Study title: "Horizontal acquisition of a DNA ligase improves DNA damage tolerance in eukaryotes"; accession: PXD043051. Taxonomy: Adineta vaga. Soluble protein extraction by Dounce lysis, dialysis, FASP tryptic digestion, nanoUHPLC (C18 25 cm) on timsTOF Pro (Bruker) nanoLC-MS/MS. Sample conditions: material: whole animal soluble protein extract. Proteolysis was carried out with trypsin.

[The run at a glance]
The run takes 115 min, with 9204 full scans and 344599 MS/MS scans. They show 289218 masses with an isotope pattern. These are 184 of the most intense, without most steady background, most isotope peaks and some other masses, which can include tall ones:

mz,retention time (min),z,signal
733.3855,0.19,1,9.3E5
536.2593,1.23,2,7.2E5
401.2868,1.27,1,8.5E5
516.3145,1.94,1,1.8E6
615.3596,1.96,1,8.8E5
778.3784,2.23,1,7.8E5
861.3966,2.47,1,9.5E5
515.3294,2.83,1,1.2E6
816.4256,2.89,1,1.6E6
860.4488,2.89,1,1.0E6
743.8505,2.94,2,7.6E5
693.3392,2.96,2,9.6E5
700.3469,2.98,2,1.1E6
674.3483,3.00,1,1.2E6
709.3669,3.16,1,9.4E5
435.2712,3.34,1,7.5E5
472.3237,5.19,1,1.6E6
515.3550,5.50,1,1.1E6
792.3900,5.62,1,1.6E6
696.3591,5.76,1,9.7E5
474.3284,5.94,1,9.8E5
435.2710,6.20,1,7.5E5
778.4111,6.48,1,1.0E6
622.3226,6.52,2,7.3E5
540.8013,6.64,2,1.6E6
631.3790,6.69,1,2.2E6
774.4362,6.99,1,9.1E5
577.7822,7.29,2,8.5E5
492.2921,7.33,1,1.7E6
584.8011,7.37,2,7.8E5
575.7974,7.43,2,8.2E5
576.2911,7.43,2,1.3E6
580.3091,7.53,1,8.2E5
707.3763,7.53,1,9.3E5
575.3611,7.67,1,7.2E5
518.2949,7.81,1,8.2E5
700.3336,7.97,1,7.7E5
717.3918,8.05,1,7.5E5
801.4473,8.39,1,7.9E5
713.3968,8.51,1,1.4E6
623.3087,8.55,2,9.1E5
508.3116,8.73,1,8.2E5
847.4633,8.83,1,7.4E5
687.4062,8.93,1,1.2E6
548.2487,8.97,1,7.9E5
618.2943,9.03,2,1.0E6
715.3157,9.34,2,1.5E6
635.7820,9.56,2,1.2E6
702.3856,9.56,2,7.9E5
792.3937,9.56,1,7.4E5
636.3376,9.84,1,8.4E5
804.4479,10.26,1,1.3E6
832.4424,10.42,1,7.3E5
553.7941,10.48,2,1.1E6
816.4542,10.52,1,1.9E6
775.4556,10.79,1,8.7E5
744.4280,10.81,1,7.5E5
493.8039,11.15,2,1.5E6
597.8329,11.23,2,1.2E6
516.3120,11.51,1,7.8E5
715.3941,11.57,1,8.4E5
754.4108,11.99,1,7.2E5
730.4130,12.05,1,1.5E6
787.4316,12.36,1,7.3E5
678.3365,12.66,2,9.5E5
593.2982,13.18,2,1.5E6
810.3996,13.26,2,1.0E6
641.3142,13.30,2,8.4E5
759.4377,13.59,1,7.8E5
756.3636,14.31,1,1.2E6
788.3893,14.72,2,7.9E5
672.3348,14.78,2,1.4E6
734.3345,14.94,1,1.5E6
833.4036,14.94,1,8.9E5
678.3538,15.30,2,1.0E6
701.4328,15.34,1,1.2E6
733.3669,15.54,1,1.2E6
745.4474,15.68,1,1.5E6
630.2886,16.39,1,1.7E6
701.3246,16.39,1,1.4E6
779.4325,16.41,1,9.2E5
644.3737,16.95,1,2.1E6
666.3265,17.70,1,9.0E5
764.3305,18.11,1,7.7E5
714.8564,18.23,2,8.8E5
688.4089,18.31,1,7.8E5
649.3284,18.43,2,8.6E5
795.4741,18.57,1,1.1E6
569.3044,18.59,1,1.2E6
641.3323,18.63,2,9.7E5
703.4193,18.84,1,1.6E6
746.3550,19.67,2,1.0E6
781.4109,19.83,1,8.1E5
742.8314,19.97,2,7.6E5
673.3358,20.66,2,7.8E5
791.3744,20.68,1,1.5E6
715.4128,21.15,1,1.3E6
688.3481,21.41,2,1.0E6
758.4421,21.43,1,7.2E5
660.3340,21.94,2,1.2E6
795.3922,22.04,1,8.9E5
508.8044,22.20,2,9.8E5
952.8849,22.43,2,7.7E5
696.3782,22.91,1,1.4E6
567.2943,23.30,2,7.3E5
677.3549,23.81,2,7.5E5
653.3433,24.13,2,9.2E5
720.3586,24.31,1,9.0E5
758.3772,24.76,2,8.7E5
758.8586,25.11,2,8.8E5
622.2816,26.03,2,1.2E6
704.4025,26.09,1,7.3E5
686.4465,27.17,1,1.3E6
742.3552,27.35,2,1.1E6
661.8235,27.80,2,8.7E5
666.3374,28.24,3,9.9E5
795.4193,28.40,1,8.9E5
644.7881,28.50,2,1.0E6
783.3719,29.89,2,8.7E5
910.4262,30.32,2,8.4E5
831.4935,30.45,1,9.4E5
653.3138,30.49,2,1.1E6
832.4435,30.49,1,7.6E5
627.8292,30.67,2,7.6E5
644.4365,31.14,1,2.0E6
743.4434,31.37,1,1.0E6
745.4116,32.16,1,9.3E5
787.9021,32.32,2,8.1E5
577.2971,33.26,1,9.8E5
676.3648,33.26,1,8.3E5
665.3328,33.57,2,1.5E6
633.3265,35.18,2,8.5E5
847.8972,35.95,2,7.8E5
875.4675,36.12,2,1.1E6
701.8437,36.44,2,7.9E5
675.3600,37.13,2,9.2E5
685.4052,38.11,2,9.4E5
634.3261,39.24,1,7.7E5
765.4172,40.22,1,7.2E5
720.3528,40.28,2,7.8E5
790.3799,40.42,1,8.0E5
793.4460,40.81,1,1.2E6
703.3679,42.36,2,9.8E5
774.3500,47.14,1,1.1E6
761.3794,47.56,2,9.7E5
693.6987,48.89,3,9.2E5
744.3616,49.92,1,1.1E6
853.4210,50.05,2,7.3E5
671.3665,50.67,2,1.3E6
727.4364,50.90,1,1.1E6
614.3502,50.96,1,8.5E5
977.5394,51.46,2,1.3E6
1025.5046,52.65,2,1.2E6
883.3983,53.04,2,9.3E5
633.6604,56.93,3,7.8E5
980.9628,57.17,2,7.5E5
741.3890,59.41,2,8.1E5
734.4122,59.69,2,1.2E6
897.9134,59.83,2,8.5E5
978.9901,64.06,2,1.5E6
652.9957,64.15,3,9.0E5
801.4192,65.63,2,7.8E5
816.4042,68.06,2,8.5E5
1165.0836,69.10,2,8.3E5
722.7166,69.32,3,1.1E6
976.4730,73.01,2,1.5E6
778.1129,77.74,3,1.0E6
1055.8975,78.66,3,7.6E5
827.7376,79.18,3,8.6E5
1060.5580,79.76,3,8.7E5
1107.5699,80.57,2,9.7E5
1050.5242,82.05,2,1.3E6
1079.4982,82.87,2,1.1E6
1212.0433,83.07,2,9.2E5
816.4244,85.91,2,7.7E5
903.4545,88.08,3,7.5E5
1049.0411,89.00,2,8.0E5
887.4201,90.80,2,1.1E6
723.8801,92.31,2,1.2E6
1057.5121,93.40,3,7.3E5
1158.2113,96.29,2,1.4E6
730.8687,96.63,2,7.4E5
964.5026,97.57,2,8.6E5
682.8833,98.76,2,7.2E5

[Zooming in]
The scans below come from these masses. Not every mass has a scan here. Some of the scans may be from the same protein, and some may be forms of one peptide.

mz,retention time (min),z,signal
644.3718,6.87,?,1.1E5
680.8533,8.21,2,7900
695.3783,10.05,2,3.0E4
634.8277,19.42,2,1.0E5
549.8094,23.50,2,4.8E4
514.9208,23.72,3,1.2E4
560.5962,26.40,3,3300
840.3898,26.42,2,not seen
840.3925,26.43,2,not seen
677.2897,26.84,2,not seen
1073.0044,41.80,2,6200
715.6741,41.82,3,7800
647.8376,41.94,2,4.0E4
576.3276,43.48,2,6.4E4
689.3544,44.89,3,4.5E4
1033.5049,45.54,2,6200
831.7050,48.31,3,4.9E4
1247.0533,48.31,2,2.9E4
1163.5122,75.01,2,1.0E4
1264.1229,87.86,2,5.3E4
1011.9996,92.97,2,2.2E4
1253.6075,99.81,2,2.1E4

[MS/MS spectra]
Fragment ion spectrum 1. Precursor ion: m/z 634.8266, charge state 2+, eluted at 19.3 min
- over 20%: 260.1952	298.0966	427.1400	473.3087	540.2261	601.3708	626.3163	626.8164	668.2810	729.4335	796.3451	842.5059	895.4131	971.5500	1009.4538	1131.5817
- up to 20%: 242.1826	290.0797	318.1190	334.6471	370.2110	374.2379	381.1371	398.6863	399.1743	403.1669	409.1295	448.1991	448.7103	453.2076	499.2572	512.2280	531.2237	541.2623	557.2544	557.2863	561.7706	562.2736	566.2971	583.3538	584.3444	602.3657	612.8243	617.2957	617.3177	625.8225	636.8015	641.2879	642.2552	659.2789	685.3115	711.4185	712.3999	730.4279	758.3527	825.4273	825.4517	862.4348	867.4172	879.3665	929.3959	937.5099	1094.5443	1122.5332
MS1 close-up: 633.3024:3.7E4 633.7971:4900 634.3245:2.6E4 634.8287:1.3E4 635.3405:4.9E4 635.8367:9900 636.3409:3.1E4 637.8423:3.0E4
Top candidate: HC(+57.02)EIQQVNLK
Chance of being right: 99%
Fragment matches:
mz,ion
260.20,y2
290.08,int C(+57.02)E
298.10,b2
334.65,b5²⁺
370.21,int IQQ
374.24,y3
403.17,int C(+57.02)EI
409.13,b3-H2O
427.14,b3
473.31,y4
512.23,a4
531.22,int C(+57.02)EIQ
540.23,b4
557.29,y9-H2O²⁺
561.77,b9²⁺
566.30,y9²⁺
584.34,y5-NH3
601.37,y5
625.82,precursor-H2O²⁺
626.32,precursor-NH3²⁺
626.82,precursor-NH3²⁺ 13C
668.28,b5
712.40,y6-NH3
729.43,y6
796.35,b6
842.51,y7
867.42,a7
895.41,b7
971.55,y8
1009.45,b8
1094.54,a9
1122.53,b9
1131.58,y9

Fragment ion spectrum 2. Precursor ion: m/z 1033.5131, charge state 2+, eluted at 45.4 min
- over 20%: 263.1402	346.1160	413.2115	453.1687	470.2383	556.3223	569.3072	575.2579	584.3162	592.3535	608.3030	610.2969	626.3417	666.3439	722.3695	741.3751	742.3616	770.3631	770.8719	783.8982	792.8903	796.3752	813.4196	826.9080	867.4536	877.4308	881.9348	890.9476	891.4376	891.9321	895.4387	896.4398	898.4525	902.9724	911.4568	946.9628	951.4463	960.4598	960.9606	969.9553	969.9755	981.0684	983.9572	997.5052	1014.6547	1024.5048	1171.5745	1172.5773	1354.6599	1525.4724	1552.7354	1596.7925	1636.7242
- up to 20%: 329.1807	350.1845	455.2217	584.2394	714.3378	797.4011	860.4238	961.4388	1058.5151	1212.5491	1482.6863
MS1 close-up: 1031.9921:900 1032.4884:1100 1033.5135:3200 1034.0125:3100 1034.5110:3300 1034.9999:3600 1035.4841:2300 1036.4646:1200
Top candidate: VWQLGSSHPNFTLEGHEK
Chance of being right: 99%
Fragment matches:
mz,ion
413.21,y3
470.24,y4
556.32,a5
584.32,b5
770.36,y14²⁺
770.87,y14²⁺ 13C
796.38,y7-NH3
813.42,y7
826.91,y15²⁺
877.43,b8-H2O
881.93,y16-H2O²⁺
890.95,y16²⁺
895.44,b8
896.44,b8 13C
951.45,b17-H2O²⁺
960.46,y8
983.96,y17²⁺
1024.50,precursor-H2O²⁺
1171.57,y10
1172.58,y10 13C
1354.66,b12
1482.69,y13
1596.79,b14

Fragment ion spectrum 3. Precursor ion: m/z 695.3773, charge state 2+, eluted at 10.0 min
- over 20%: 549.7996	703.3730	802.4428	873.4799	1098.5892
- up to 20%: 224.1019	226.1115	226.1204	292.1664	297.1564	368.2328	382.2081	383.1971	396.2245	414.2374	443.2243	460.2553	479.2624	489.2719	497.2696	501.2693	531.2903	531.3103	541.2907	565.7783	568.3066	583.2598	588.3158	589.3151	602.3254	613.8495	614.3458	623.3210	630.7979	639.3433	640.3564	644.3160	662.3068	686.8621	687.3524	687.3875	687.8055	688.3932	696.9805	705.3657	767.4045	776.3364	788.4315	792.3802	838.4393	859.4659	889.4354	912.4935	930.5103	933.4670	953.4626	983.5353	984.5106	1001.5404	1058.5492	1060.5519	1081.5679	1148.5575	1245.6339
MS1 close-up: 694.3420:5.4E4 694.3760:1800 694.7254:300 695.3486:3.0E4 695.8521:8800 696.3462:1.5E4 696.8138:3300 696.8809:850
Top candidate: YKPQAVTAAQANK
Chance of being right: 99%
Fragment matches:
mz,ion
226.12,int PQ
292.17,b2
297.16,int PQA
396.22,int PQAV
443.22,y4-NH3
460.26,y4
497.27,int PQAVT
501.27,y10²⁺
531.29,y5
541.29,y11-NH3²⁺
549.80,y11²⁺
568.31,int PQAVTA
588.32,b5
602.33,y6
613.85,y12²⁺
614.35,y12²⁺ 13C
686.86,precursor-NH3²⁺
687.39,b6
703.37,y7
788.43,b7
802.44,y8
859.47,b8
873.48,y9
912.49,b9-H2O
930.51,b9
983.54,y10-H2O
984.51,y10-NH3
1001.54,y10
1081.57,y11-NH3
1098.59,y11

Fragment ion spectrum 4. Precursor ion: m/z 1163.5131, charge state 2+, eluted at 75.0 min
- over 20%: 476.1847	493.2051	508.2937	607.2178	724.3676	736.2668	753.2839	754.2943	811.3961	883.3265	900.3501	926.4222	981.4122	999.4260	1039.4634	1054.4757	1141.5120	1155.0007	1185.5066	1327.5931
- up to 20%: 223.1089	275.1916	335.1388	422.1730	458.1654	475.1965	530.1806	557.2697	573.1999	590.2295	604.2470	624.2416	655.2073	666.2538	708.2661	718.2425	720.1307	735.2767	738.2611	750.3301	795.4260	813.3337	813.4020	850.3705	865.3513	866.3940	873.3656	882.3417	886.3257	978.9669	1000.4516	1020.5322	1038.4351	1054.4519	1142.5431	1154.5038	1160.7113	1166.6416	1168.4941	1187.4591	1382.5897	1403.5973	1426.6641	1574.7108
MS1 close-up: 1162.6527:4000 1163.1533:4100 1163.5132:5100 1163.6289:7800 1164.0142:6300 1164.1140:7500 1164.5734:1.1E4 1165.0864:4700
Top candidate: SYGNAMEFVWSQDSSEYAVR
Chance of being right: 99%
Fragment matches:
mz,ion
223.11,a2
422.17,b4
475.20,b5-H2O
476.18,b5-NH3
493.21,b5
508.29,y4
607.22,b6-NH3
624.24,b6
724.37,y6
735.28,b7-H2O
736.27,b7-NH3
753.28,b7
811.40,y7
882.34,b8-H2O
883.33,b8-NH3
900.35,b8
926.42,y8
981.41,b9-H2O
999.43,b9
1054.48,y9
1141.51,y10
1154.50,precursor-H2O²⁺
1155.00,precursor-NH3²⁺
1168.49,b10-NH3
1185.51,b10
1327.59,y11
1382.59,b12-H2O
1426.66,y12

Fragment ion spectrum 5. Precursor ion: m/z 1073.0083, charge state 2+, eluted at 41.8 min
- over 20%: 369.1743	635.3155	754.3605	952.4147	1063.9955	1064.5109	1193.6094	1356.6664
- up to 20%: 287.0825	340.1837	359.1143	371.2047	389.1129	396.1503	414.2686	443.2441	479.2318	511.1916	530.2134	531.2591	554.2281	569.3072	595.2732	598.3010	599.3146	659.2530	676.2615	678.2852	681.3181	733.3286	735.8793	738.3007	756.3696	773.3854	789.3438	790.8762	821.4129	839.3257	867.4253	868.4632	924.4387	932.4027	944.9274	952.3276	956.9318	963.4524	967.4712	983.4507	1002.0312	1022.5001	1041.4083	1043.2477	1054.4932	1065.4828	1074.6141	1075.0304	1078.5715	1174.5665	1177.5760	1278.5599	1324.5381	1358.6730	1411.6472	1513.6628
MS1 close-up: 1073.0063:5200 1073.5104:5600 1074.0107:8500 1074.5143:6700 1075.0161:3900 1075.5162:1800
Top candidate: ELGSC(+57.02)EIYPQTLSHSPNGR
Chance of being right: 90%
Fragment matches:
mz,ion
369.17,b4-H2O
443.24,y4
676.26,b6
754.36,y7
789.34,b7
952.41,b8
1064.00,precursor-H2O²⁺
1064.51,precursor-NH3²⁺
1193.61,y11
1278.56,b11
1356.67,y12

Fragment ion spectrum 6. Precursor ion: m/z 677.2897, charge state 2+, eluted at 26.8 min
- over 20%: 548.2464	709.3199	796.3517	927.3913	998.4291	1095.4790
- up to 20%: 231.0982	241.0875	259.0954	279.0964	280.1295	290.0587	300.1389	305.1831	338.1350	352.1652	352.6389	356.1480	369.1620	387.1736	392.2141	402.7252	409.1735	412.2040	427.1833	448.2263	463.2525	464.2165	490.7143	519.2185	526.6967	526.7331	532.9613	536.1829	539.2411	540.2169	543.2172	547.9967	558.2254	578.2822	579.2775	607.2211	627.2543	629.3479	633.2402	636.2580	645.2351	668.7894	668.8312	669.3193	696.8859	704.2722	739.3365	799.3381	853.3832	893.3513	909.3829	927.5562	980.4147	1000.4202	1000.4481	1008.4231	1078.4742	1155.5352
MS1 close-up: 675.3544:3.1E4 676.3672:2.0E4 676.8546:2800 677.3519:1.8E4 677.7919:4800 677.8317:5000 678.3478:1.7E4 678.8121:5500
Top candidate: EEPAMSMDASTGK
Chance of being right: 99%
Fragment matches:
mz,ion
231.10,a2
259.10,b2
300.14,int PAM
305.18,y3
338.14,b3-H2O
356.15,b3
387.17,int PAMS
392.21,y4
409.17,b4-H2O
427.18,b4
463.25,y5
490.71,y10-H2O²⁺
539.24,y11-H2O²⁺
540.22,b5-H2O
548.25,y11²⁺
558.23,b5
578.28,y6
633.24,int PAMSMD
709.32,y7
796.35,y8
909.38,y9-H2O
927.39,y9
980.41,y10-H2O
998.43,y10
1095.48,y11

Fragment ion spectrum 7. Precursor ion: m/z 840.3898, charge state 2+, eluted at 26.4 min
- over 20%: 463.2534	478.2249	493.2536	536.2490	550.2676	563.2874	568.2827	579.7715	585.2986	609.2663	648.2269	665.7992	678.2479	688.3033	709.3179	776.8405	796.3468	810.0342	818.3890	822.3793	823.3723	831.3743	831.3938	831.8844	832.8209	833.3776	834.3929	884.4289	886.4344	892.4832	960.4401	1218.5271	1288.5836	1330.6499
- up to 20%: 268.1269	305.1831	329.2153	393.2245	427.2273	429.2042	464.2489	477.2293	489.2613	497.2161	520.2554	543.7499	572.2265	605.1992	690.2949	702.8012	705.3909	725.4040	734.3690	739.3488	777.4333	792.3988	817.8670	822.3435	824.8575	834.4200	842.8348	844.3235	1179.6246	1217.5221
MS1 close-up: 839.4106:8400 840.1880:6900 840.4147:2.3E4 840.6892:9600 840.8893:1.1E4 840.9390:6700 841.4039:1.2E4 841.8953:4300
Relative to scan 6, the neutral mass is about 326.20 Da heavier. Recurring here: scan 6's y3, y5, y7 and y8. Moved by the same mass: that scan's b2 to 585.30 (b5 here), b5 to 884.43 (b8 here).
Top candidate: LGREEPAMSMDASTGK
Chance of being right: 90%
Fragment matches:
mz,ion
305.18,y3
463.25,y5
477.23,b9-H2O²⁺
568.28,b5-NH3
585.30,b5
609.27,b11²⁺
688.30,b13²⁺
709.32,y7
796.35,y8
831.39,precursor-H2O²⁺
831.88,precursor-NH3²⁺
884.43,b8
1217.52,b11
1288.58,b12

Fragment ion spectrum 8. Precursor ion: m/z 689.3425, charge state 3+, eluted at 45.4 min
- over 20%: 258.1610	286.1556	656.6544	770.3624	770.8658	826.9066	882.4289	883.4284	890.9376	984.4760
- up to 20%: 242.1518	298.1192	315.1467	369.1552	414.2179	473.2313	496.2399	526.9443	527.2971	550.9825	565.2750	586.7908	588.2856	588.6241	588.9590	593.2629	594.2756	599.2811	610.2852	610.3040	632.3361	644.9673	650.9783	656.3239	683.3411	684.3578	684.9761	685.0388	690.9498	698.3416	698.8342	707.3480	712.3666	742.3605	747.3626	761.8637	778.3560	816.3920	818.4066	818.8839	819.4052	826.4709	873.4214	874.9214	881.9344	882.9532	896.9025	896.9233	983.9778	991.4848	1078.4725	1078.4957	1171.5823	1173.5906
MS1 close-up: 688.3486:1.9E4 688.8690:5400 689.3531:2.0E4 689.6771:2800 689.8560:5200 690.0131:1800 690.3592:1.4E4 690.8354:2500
Same neutral mass as scan 2, in a different charge state and at about the same time. Recurring here: that scan's y10, y14²⁺, y15²⁺, y16²⁺ and y17²⁺.
Top candidate: VWQLGSSHPNFTLEGHEK
Chance of being right: 90%
Fragment matches:
mz,ion
242.15,int QL
258.16,a2
286.16,b2
315.15,int WQ
369.16,int GSSH
414.22,b3
527.30,b4
599.28,y5
656.32,y17³⁺
656.65,y17³⁺ 13C
683.34,precursor-H2O³⁺
698.34,y12²⁺
712.37,y6
770.36,y14²⁺
770.87,y14²⁺ 13C
818.41,b15-H2O²⁺
818.88,b15-NH3²⁺
826.91,y15²⁺
881.93,y16-H2O²⁺
882.43,y16-NH3²⁺
890.94,y16²⁺
983.98,y17²⁺
1171.58,y10

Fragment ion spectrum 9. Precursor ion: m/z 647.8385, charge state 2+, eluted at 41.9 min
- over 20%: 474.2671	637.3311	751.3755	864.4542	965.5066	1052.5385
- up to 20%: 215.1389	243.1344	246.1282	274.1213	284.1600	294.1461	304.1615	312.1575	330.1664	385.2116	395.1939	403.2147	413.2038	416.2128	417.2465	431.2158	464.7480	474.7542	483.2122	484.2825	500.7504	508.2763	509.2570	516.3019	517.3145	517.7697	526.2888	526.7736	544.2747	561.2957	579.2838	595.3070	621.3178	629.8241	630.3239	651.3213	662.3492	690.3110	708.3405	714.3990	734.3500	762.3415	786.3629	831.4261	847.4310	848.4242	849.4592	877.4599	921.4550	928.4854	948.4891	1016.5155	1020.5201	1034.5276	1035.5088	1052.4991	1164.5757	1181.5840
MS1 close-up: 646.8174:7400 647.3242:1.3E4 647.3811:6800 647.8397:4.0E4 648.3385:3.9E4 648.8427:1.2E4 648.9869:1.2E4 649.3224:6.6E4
Top candidate: LESTLNYGLER
Chance of being right: 99%
Fragment matches:
mz,ion
215.14,a2
243.13,b2
304.16,y2
312.16,b3-H2O
330.17,b3
413.20,b4-H2O
416.21,int STLN
417.25,y3
431.22,b4
474.27,y4
517.77,y9-H2O²⁺
526.29,b5-H2O
526.77,y9²⁺
637.33,y5
734.35,y6-NH3
751.38,y6
847.43,y7-NH3
864.45,y7
948.49,y8-NH3
965.51,y8
1034.53,y9-H2O
1035.51,y9-NH3
1052.54,y9
1181.58,y10

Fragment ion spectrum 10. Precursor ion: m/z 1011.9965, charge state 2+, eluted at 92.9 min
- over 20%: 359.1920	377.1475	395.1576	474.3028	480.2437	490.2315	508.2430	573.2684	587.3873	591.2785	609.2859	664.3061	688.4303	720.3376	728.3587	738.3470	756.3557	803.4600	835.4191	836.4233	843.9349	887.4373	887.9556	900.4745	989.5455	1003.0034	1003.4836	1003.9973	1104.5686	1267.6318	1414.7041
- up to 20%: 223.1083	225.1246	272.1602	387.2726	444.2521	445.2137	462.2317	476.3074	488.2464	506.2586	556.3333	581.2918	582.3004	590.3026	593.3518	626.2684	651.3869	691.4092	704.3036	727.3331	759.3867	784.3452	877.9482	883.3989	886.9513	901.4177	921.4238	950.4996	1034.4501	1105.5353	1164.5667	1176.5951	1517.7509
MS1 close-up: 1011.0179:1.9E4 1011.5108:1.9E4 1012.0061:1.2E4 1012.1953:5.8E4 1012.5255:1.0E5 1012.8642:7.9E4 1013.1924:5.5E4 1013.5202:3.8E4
Top candidate: SYSGLTFYDWDTLSLVR
Chance of being right: 99%
Fragment matches:
mz,ion
223.11,a2
272.16,int GLT
359.19,int SGLT
377.15,b4-H2O
387.27,y3
395.16,b4
474.30,y4
480.24,a5
490.23,b5-H2O
508.24,b5
581.29,a6
587.39,y5
591.28,b6-H2O
609.29,b6
688.43,y6
728.36,a7
738.35,b7-H2O
756.36,b7
803.46,y7
877.95,y15-H2O²⁺
886.95,y15²⁺
901.42,b8-H2O
989.55,y8
1003.00,precursor-H2O²⁺
1003.48,precursor-NH3²⁺
1034.45,b9
1104.57,y9
1267.63,y10
1414.70,y11

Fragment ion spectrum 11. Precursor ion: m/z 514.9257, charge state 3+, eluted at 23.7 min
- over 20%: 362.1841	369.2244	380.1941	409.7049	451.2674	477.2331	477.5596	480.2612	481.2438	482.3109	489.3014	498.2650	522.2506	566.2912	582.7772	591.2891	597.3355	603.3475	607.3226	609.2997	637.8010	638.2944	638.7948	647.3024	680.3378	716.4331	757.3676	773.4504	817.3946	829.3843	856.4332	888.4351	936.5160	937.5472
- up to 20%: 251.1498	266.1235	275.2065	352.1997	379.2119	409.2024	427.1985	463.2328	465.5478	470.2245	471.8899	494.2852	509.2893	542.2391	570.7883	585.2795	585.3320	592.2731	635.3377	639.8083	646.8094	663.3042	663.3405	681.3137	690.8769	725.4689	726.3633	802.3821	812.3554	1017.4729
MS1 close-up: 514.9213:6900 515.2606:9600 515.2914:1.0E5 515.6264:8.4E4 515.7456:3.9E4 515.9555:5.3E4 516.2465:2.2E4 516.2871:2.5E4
Top candidate: LHQFEAHNDYIR
Chance of being right: 90%
Fragment matches:
mz,ion
251.15,b2
362.18,b3-NH3
379.21,b3
409.20,y6²⁺
451.27,y3
542.24,int HQFE
566.29,y4
582.78,y9²⁺
637.80,y10-H2O²⁺
638.29,b5-NH3
646.81,y10²⁺
663.30,y5-NH3
680.34,y5
726.36,b6
817.39,y6
888.44,y7
1017.47,y8
Likely co-fragmented peptide: TAVC(+57.02)DIPPR (2+), giving y3 369.22, y4 482.31, y5 597.34, y6 757.37, y7 856.43

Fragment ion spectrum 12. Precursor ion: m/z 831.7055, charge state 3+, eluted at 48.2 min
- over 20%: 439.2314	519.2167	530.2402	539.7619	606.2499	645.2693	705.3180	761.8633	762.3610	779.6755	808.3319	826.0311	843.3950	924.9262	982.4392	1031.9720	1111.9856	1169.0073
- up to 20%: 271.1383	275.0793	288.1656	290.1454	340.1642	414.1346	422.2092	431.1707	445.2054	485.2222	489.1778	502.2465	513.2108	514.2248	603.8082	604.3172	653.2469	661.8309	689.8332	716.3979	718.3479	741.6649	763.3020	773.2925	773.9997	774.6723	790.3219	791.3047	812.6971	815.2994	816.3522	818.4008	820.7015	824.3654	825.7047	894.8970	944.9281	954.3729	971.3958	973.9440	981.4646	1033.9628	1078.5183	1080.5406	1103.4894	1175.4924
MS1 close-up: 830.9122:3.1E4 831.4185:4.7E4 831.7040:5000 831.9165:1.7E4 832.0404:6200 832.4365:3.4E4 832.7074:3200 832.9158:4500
Top candidate: GVNC(+57.02)VDYYSGGDKPYLVSGGDDR
Chance of being right: 99%
Fragment matches:
mz,ion
271.14,b3
275.08,int NC(+57.02)
290.15,y2
431.17,b4
489.18,int NC(+57.02)VD
502.25,a5
513.21,b5-NH3
519.22,y5
530.24,b5
539.76,y10²⁺
603.81,y11²⁺
606.25,y6
645.27,b6
689.83,y13²⁺
705.32,y7
718.35,y14²⁺
741.66,y20³⁺
761.86,y15²⁺
762.36,y15²⁺ 13C
779.68,y21³⁺
790.32,b7-H2O
791.30,b7-NH3
808.33,b7
812.70,y22³⁺
818.40,y8
825.70,precursor-H2O³⁺
826.03,precursor-NH3³⁺
843.40,y16²⁺
894.90,b16²⁺
924.93,y17²⁺
954.37,b8-NH3
971.40,b8
981.46,y9
982.44,y18²⁺
1031.97,y19²⁺
1078.52,y10
1111.99,y20²⁺
1169.01,y21²⁺

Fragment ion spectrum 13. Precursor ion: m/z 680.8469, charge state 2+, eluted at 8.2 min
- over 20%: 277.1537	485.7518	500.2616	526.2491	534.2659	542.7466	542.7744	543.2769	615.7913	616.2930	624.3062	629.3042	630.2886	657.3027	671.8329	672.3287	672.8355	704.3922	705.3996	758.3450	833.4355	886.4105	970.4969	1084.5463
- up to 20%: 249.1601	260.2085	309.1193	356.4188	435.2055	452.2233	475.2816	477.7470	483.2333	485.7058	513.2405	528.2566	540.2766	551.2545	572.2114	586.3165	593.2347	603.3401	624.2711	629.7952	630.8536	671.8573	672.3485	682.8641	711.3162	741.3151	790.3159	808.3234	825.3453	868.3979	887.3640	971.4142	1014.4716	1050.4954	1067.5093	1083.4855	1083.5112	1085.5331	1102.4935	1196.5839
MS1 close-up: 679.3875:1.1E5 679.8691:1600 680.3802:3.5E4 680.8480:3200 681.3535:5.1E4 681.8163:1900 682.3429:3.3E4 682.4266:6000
Top candidate: IYNHETQQSIK
Chance of being right: 99%
Fragment matches:
mz,ion
249.16,a2
277.15,b2
475.28,y4
485.75,y8²⁺
500.26,a4
528.26,b4
534.27,y9-NH3²⁺
542.75,b9-NH3²⁺
542.77,y9²⁺
543.28,y9²⁺ 13C
551.25,b9²⁺
586.32,y5-NH3
603.34,y5
615.79,y10-NH3²⁺
616.29,y10-NH3²⁺ 13C
624.31,y10²⁺
629.30,a5
657.30,b5
671.83,precursor-H2O²⁺
672.33,precursor-NH3²⁺
672.84,precursor-NH3²⁺ 13C
704.39,y6
741.32,b6-NH3
758.35,b6
833.44,y7
868.40,b7-H2O
886.41,b7
970.50,y8
1014.47,b8
1067.51,y9-NH3
1083.49,b9-H2O
1084.55,y9
1196.58,b10-H2O

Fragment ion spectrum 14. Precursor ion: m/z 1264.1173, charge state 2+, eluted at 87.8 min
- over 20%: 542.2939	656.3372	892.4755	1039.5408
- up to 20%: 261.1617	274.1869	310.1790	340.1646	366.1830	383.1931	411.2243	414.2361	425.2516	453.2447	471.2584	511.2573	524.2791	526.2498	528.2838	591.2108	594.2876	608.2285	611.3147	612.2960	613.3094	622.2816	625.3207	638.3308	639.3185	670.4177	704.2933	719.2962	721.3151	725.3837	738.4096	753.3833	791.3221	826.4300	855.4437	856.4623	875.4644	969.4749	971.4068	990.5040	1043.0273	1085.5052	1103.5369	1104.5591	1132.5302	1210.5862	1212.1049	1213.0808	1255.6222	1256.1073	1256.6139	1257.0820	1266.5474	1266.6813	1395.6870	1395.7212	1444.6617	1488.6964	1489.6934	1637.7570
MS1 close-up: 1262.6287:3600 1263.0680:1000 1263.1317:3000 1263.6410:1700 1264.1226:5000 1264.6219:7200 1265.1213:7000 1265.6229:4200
Top candidate: not identified

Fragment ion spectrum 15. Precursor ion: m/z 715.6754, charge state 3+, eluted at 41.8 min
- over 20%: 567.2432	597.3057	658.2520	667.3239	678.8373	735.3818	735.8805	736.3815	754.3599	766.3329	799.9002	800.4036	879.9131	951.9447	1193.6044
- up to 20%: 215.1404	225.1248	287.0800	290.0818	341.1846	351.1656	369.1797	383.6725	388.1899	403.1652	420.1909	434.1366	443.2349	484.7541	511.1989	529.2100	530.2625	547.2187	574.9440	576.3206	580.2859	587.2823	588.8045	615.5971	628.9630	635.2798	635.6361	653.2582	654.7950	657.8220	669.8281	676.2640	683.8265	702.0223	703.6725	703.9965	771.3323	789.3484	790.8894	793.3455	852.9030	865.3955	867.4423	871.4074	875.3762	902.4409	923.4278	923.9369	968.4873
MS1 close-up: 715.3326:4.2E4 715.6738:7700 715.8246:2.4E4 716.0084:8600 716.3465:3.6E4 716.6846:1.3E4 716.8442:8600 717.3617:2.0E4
Same neutral mass as scan 5, at another charge and at about the same time. Recurring here: that scan's b6, b7, y4, y7 and y11.
Top candidate: ELGSC(+57.02)EIYPQTLSHSPNGR
Chance of being right: 99%
Fragment matches:
mz,ion
215.14,a2
225.12,b2-H2O
290.08,int C(+57.02)E
369.18,b4-H2O
403.17,int C(+57.02)EI
434.14,int GSC(+57.02)E
443.23,y4
484.75,y9²⁺
529.21,b5-H2O
530.26,y5
547.22,b5
597.31,y11²⁺
658.25,b6-H2O
667.32,y6
669.83,y12-H2O²⁺
676.26,b6
678.84,y12²⁺
735.38,y13²⁺
735.88,y13²⁺ 13C
736.38,y13²⁺ 13C2
754.36,y7
771.33,b7-H2O
789.35,b7
790.89,y14-H2O²⁺
799.90,y14²⁺
800.40,y14²⁺ 13C
867.44,y8
871.41,y15-NH3²⁺
879.91,y15²⁺
923.43,y16²⁺
923.94,y16²⁺ 13C
951.94,y17²⁺
968.49,y9
1193.60,y11

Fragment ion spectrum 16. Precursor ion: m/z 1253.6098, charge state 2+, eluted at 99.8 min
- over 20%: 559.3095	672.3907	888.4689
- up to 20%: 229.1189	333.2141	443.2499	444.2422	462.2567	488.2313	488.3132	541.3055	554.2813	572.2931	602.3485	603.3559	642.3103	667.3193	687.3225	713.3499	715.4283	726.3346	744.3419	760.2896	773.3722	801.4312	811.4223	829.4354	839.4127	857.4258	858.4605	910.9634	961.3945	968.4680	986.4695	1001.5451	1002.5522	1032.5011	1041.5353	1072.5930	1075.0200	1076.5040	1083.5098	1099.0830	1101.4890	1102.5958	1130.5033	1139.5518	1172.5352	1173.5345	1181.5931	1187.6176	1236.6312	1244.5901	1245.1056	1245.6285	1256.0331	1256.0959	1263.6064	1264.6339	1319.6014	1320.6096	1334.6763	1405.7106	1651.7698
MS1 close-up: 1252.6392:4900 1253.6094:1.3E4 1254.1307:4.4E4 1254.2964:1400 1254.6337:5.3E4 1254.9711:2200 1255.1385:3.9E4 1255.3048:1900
Top candidate: DLLTEDGIEDAFDALSEIPESVK
Chance of being right: 99%
Fragment matches:
mz,ion
229.12,b2
333.21,y3
443.25,b4
444.24,y4-H2O
462.26,y4
554.28,b5-H2O
559.31,y5
572.29,b5
672.39,y6
687.32,b6
726.33,b7-H2O
744.34,b7
801.43,y7
829.44,a8
839.41,b8-H2O
857.43,b8
888.47,y8
986.47,b9
1001.55,y9
1002.55,y9 13C
1072.59,y10
1101.49,b10
1139.55,y21²⁺
1172.54,b11
1173.53,b11 13C
1187.62,y11
1245.11,precursor-NH3²⁺
1319.60,b12
1320.61,b12 13C
1334.68,y12
1405.71,y13

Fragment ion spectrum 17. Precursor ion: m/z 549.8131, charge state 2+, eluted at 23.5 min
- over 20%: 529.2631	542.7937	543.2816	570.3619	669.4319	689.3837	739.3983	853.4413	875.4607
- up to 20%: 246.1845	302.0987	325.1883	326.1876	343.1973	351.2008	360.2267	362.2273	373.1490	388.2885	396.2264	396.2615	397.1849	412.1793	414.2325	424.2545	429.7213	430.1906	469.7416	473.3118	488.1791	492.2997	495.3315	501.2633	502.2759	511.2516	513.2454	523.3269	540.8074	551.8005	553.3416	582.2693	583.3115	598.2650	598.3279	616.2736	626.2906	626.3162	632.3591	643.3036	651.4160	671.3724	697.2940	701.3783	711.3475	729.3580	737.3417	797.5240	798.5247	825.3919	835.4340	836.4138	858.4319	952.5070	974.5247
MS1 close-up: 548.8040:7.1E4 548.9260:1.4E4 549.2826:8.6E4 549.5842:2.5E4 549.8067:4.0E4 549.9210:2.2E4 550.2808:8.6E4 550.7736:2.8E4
Top candidate: DGEKVPLNVK
Chance of being right: 99%
Fragment matches:
mz,ion
246.18,y2
302.10,b3
325.19,int PLN
343.20,y3-NH3
360.23,y3
412.18,b4-H2O
414.23,int GEKV
424.25,int VPLN
430.19,b4
473.31,y4
492.30,y9²⁺
511.25,b5-H2O
529.26,b5
540.81,precursor-H2O²⁺
553.34,y5-NH3
570.36,y5
626.32,b6
669.43,y6
739.40,b7
797.52,y7
798.52,y7 13C
835.43,b8-H2O
836.41,b8-NH3
853.44,b8
952.51,b9

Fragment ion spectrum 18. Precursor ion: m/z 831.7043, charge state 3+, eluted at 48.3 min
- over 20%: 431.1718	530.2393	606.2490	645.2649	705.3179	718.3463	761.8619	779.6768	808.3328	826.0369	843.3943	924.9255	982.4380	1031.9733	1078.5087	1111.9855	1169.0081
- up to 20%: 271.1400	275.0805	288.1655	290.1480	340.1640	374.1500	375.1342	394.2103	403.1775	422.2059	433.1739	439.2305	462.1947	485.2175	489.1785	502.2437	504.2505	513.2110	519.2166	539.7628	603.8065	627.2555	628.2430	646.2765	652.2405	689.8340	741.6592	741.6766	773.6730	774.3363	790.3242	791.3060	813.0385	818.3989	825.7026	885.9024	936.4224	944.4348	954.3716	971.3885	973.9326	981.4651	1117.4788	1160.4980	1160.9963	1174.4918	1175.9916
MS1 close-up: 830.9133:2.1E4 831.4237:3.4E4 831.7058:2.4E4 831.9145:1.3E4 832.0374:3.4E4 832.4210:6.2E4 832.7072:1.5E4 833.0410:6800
The same precursor as scan 12 and at about the same time. Recurring here: scan 12's y16²⁺, y17²⁺, y18²⁺, y19²⁺, y20²⁺, y20³⁺, y21²⁺ and y21³⁺.
Top candidate: GVNC(+57.02)VDYYSGGDKPYLVSGGDDR
Chance of being right: 99%
Fragment matches:
mz,ion
271.14,b3
275.08,int NC(+57.02)
290.15,y2
374.15,int VNC(+57.02)
375.13,int C(+57.02)VD
403.18,a4
431.17,b4
462.19,y4
489.18,int NC(+57.02)VD
502.24,a5
513.21,b5-NH3
519.22,y5
530.24,b5
539.76,y10²⁺
603.81,y11²⁺
606.25,y6
627.26,b6-H2O
628.24,b6-NH3
645.26,b6
689.83,y13²⁺
705.32,y7
718.35,y14²⁺
741.66,y20³⁺
761.86,y15²⁺
779.68,y21³⁺
790.32,b7-H2O
791.31,b7-NH3
808.33,b7
818.40,y8
825.70,precursor-H2O³⁺
826.04,precursor-NH3³⁺
843.39,y16²⁺
885.90,b16-H2O²⁺
924.93,y17²⁺
944.43,b17²⁺
954.37,b8-NH3
971.39,b8
973.93,y18-NH3²⁺
981.47,y9
982.44,y18²⁺
1031.97,y19²⁺
1078.51,y10
1111.99,y20²⁺
1160.50,y21-NH3²⁺
1161.00,y21-NH3²⁺ 13C
1169.01,y21²⁺

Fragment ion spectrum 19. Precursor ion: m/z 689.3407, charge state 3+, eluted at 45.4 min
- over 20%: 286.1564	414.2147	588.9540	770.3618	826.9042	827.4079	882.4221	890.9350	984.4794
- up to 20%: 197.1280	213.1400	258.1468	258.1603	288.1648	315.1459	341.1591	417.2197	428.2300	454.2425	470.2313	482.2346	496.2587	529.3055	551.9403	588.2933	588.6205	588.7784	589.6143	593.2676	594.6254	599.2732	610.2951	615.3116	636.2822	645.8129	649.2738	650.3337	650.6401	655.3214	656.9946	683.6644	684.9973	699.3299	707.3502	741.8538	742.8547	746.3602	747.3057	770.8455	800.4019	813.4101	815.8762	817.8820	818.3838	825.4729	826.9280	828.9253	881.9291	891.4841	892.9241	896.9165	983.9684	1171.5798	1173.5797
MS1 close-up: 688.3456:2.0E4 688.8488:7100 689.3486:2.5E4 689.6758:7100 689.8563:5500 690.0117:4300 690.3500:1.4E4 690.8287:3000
Same precursor as scan 8 and at about the same time. Shared peaks include that scan's b2, b3, y5, y10, y14²⁺, y15²⁺, y16²⁺ and y17²⁺.
Top candidate: VWQLGSSHPNFTLEGHEK
Chance of being right: 99%
Fragment matches:
mz,ion
258.15,y2-H2O
258.16,a2
286.16,b2
315.15,int WQ
414.21,b3
428.23,int WQL
470.23,y4
599.27,y5
645.81,y11-H2O²⁺
683.66,precursor-NH3³⁺
741.85,y13²⁺
770.36,y14²⁺
813.41,y7
818.38,b15-H2O²⁺
826.90,y15²⁺
827.41,b15²⁺
881.93,y16-H2O²⁺
882.42,y16-NH3²⁺
890.94,y16²⁺
983.97,y17²⁺
1171.58,y10

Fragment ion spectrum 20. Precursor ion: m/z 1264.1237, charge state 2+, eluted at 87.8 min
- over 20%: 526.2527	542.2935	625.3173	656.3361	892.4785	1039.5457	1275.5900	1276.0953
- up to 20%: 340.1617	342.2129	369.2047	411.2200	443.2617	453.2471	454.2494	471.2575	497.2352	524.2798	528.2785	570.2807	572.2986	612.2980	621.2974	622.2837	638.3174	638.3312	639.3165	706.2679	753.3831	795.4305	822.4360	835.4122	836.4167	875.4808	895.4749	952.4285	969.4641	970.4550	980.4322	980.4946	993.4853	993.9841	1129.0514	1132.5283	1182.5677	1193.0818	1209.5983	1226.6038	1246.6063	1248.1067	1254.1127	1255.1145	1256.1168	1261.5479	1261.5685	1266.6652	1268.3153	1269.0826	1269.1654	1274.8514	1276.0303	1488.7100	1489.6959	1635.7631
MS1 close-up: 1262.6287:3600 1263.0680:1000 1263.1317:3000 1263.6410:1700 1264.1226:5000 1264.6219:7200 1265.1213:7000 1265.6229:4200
Top candidate: none found

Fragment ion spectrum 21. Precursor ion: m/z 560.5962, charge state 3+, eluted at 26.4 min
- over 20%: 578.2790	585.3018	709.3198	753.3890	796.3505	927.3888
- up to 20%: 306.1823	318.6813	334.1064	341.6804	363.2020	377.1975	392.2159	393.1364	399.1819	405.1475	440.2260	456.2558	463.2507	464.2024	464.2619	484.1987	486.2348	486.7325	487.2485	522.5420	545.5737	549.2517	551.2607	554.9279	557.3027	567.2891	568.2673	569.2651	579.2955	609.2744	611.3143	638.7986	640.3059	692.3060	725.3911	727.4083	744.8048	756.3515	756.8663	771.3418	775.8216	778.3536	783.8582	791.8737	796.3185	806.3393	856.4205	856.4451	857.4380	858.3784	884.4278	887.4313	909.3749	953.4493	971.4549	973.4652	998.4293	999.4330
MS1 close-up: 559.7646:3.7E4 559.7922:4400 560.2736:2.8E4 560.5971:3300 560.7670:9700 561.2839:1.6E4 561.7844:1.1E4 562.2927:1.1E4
The same neutral mass as scan 7, at another charge and at about the same time. Recurring here: scan 7's b5, b8, b11²⁺, y5, y7 and y8.
Top candidate: LGREEPAMSMDASTGK
Chance of being right: 99%
Fragment matches:
mz,ion
334.11,int SMD
341.68,b6²⁺
377.20,b7²⁺
392.22,y4
405.15,int SMDA
456.26,b4
463.25,y5
464.20,y9²⁺
486.23,b9²⁺
554.93,precursor-NH3³⁺
557.30,a5
567.29,b5-H2O
568.27,b5-NH3
578.28,y6
585.30,b5
609.27,b11²⁺
709.32,y7
725.39,a7
753.39,b7
778.35,y8-H2O
783.86,y15²⁺
796.35,y8
884.43,b8
909.37,y9-H2O
927.39,y9
953.45,b9-H2O
971.45,b9
998.43,y10
999.43,y10 13C

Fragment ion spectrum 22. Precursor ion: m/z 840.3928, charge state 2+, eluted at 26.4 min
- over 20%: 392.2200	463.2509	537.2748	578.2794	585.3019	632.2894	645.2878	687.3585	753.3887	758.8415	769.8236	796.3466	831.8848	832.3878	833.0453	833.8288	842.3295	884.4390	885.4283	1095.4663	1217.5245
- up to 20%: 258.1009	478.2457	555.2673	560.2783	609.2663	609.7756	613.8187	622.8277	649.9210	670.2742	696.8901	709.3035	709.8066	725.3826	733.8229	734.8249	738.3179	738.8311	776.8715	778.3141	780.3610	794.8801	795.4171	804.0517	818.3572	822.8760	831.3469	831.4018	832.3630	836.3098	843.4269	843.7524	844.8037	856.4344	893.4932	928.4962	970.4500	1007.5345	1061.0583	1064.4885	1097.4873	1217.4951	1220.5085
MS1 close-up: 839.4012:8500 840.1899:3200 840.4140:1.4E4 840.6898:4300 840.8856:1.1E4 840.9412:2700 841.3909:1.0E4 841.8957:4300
Same neutral mass as scan 21, in a different charge state and at about the same time. Recurring here: scan 21's b5, b7, b8, b11²⁺, y4, y5, y6 and y8.
Top candidate: LGREEPAMSMDASTGK
Chance of being right: 90%
Fragment matches:
mz,ion
392.22,y4
463.25,y5
560.28,y6-H2O
578.28,y6
585.30,b5
609.27,b11²⁺
738.83,b14²⁺
753.39,b7
796.35,y8
831.88,precursor-NH3²⁺
832.39,precursor-NH3²⁺ 13C
856.43,a8
884.44,b8
1095.47,y11
1217.52,b11

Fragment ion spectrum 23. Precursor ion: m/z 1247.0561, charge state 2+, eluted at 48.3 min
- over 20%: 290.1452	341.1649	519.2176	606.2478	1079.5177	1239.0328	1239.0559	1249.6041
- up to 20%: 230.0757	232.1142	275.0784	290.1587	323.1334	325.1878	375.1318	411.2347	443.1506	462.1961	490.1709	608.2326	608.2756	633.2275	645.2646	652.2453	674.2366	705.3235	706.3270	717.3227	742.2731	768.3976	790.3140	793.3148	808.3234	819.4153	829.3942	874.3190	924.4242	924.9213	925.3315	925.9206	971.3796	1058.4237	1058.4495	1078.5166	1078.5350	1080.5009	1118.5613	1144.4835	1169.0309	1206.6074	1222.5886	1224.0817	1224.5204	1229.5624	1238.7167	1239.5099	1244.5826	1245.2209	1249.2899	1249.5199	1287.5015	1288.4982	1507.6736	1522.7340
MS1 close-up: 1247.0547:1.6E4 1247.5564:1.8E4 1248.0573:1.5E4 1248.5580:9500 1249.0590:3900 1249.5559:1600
The same neutral mass as scan 12, in a different charge state and at about the same time. Recurring here: scan 12's b8, y2, y5, y6, y7, y10, y17²⁺ and y21²⁺.
Top candidate: GVNC(+57.02)VDYYSGGDKPYLVSGGDDR
Chance of being right: 99%
Fragment matches:
mz,ion
230.08,int GGD
290.15,y2
375.13,int C(+57.02)VD
462.20,y4
519.22,y5
606.25,y6
645.26,b6
705.32,y7
790.31,b7-H2O
808.32,b7
924.92,y17²⁺
971.38,b8
1058.42,b9
1078.52,y10
1169.03,y21²⁺
1206.61,y11
1287.50,b12
1288.50,b12 13C
1522.73,y15

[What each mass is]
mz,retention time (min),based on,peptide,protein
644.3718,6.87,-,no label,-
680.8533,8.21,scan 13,IYNHETQQSIK,Beta'-coat protein (B5AH80)
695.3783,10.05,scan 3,YKPQAVTAAQANK,Beta'-coat protein (B5AH80)
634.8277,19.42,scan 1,HC(+57.02)EIQQVNLK,Beta'-coat protein (B5AH80)
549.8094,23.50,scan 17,DGEKVPLNVK,Beta'-coat protein (B5AH80)
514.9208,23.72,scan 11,LHQFEAHNDYIR,Beta'-coat protein (B5AH80)
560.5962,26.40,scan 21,LGREEPAMSMDASTGK,Beta'-coat protein (B5AH80)
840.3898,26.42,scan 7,LGREEPAMSMDASTGK,Beta'-coat protein (B5AH80)
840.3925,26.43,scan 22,LGREEPAMSMDASTGK,Beta'-coat protein (B5AH80)
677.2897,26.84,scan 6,EEPAMSMDASTGK,Beta'-coat protein (B5AH80)
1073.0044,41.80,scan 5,ELGSC(+57.02)EIYPQTLSHSPNGR,Beta'-coat protein (B5AH80)
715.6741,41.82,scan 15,ELGSC(+57.02)EIYPQTLSHSPNGR,Beta'-coat protein (B5AH80)
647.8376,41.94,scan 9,LESTLNYGLER,Beta'-coat protein (B5AH80)
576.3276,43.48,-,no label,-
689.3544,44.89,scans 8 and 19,VWQLGSSHPNFTLEGHEK,Beta'-coat protein (B5AH80)
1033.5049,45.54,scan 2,VWQLGSSHPNFTLEGHEK,Beta'-coat protein (B5AH80)
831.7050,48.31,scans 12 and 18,GVNC(+57.02)VDYYSGGDKPYLVSGGDDR,Beta'-coat protein (B5AH80)
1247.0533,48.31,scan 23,GVNC(+57.02)VDYYSGGDKPYLVSGGDDR,Beta'-coat protein (B5AH80)
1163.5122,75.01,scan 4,SYGNAMEFVWSQDSSEYAVR,Beta'-coat protein (B5AH80)
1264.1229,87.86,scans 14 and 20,no label,-
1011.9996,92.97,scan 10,SYSGLTFYDWDTLSLVR,Beta'-coat protein (B5AH80)
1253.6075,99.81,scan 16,DLLTEDGIEDAFDALSEIPESVK,Beta'-coat protein (B5AH80)

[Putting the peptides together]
- Scans 1, 2, 3, 4, 5, 6, 7, 8, 9, 10, 11, 12, 13, 15, 16, 17, 18, 19, 21, 22 and 23: 14 peptides of Beta'-coat protein (B5AH80, Adineta vaga). These scans cover residues 72-82, 123-134, 200-240, 294-304, 330-345, 351-360, 370-398, 420-439, 475-491 and 522-557 of its 1036 residues.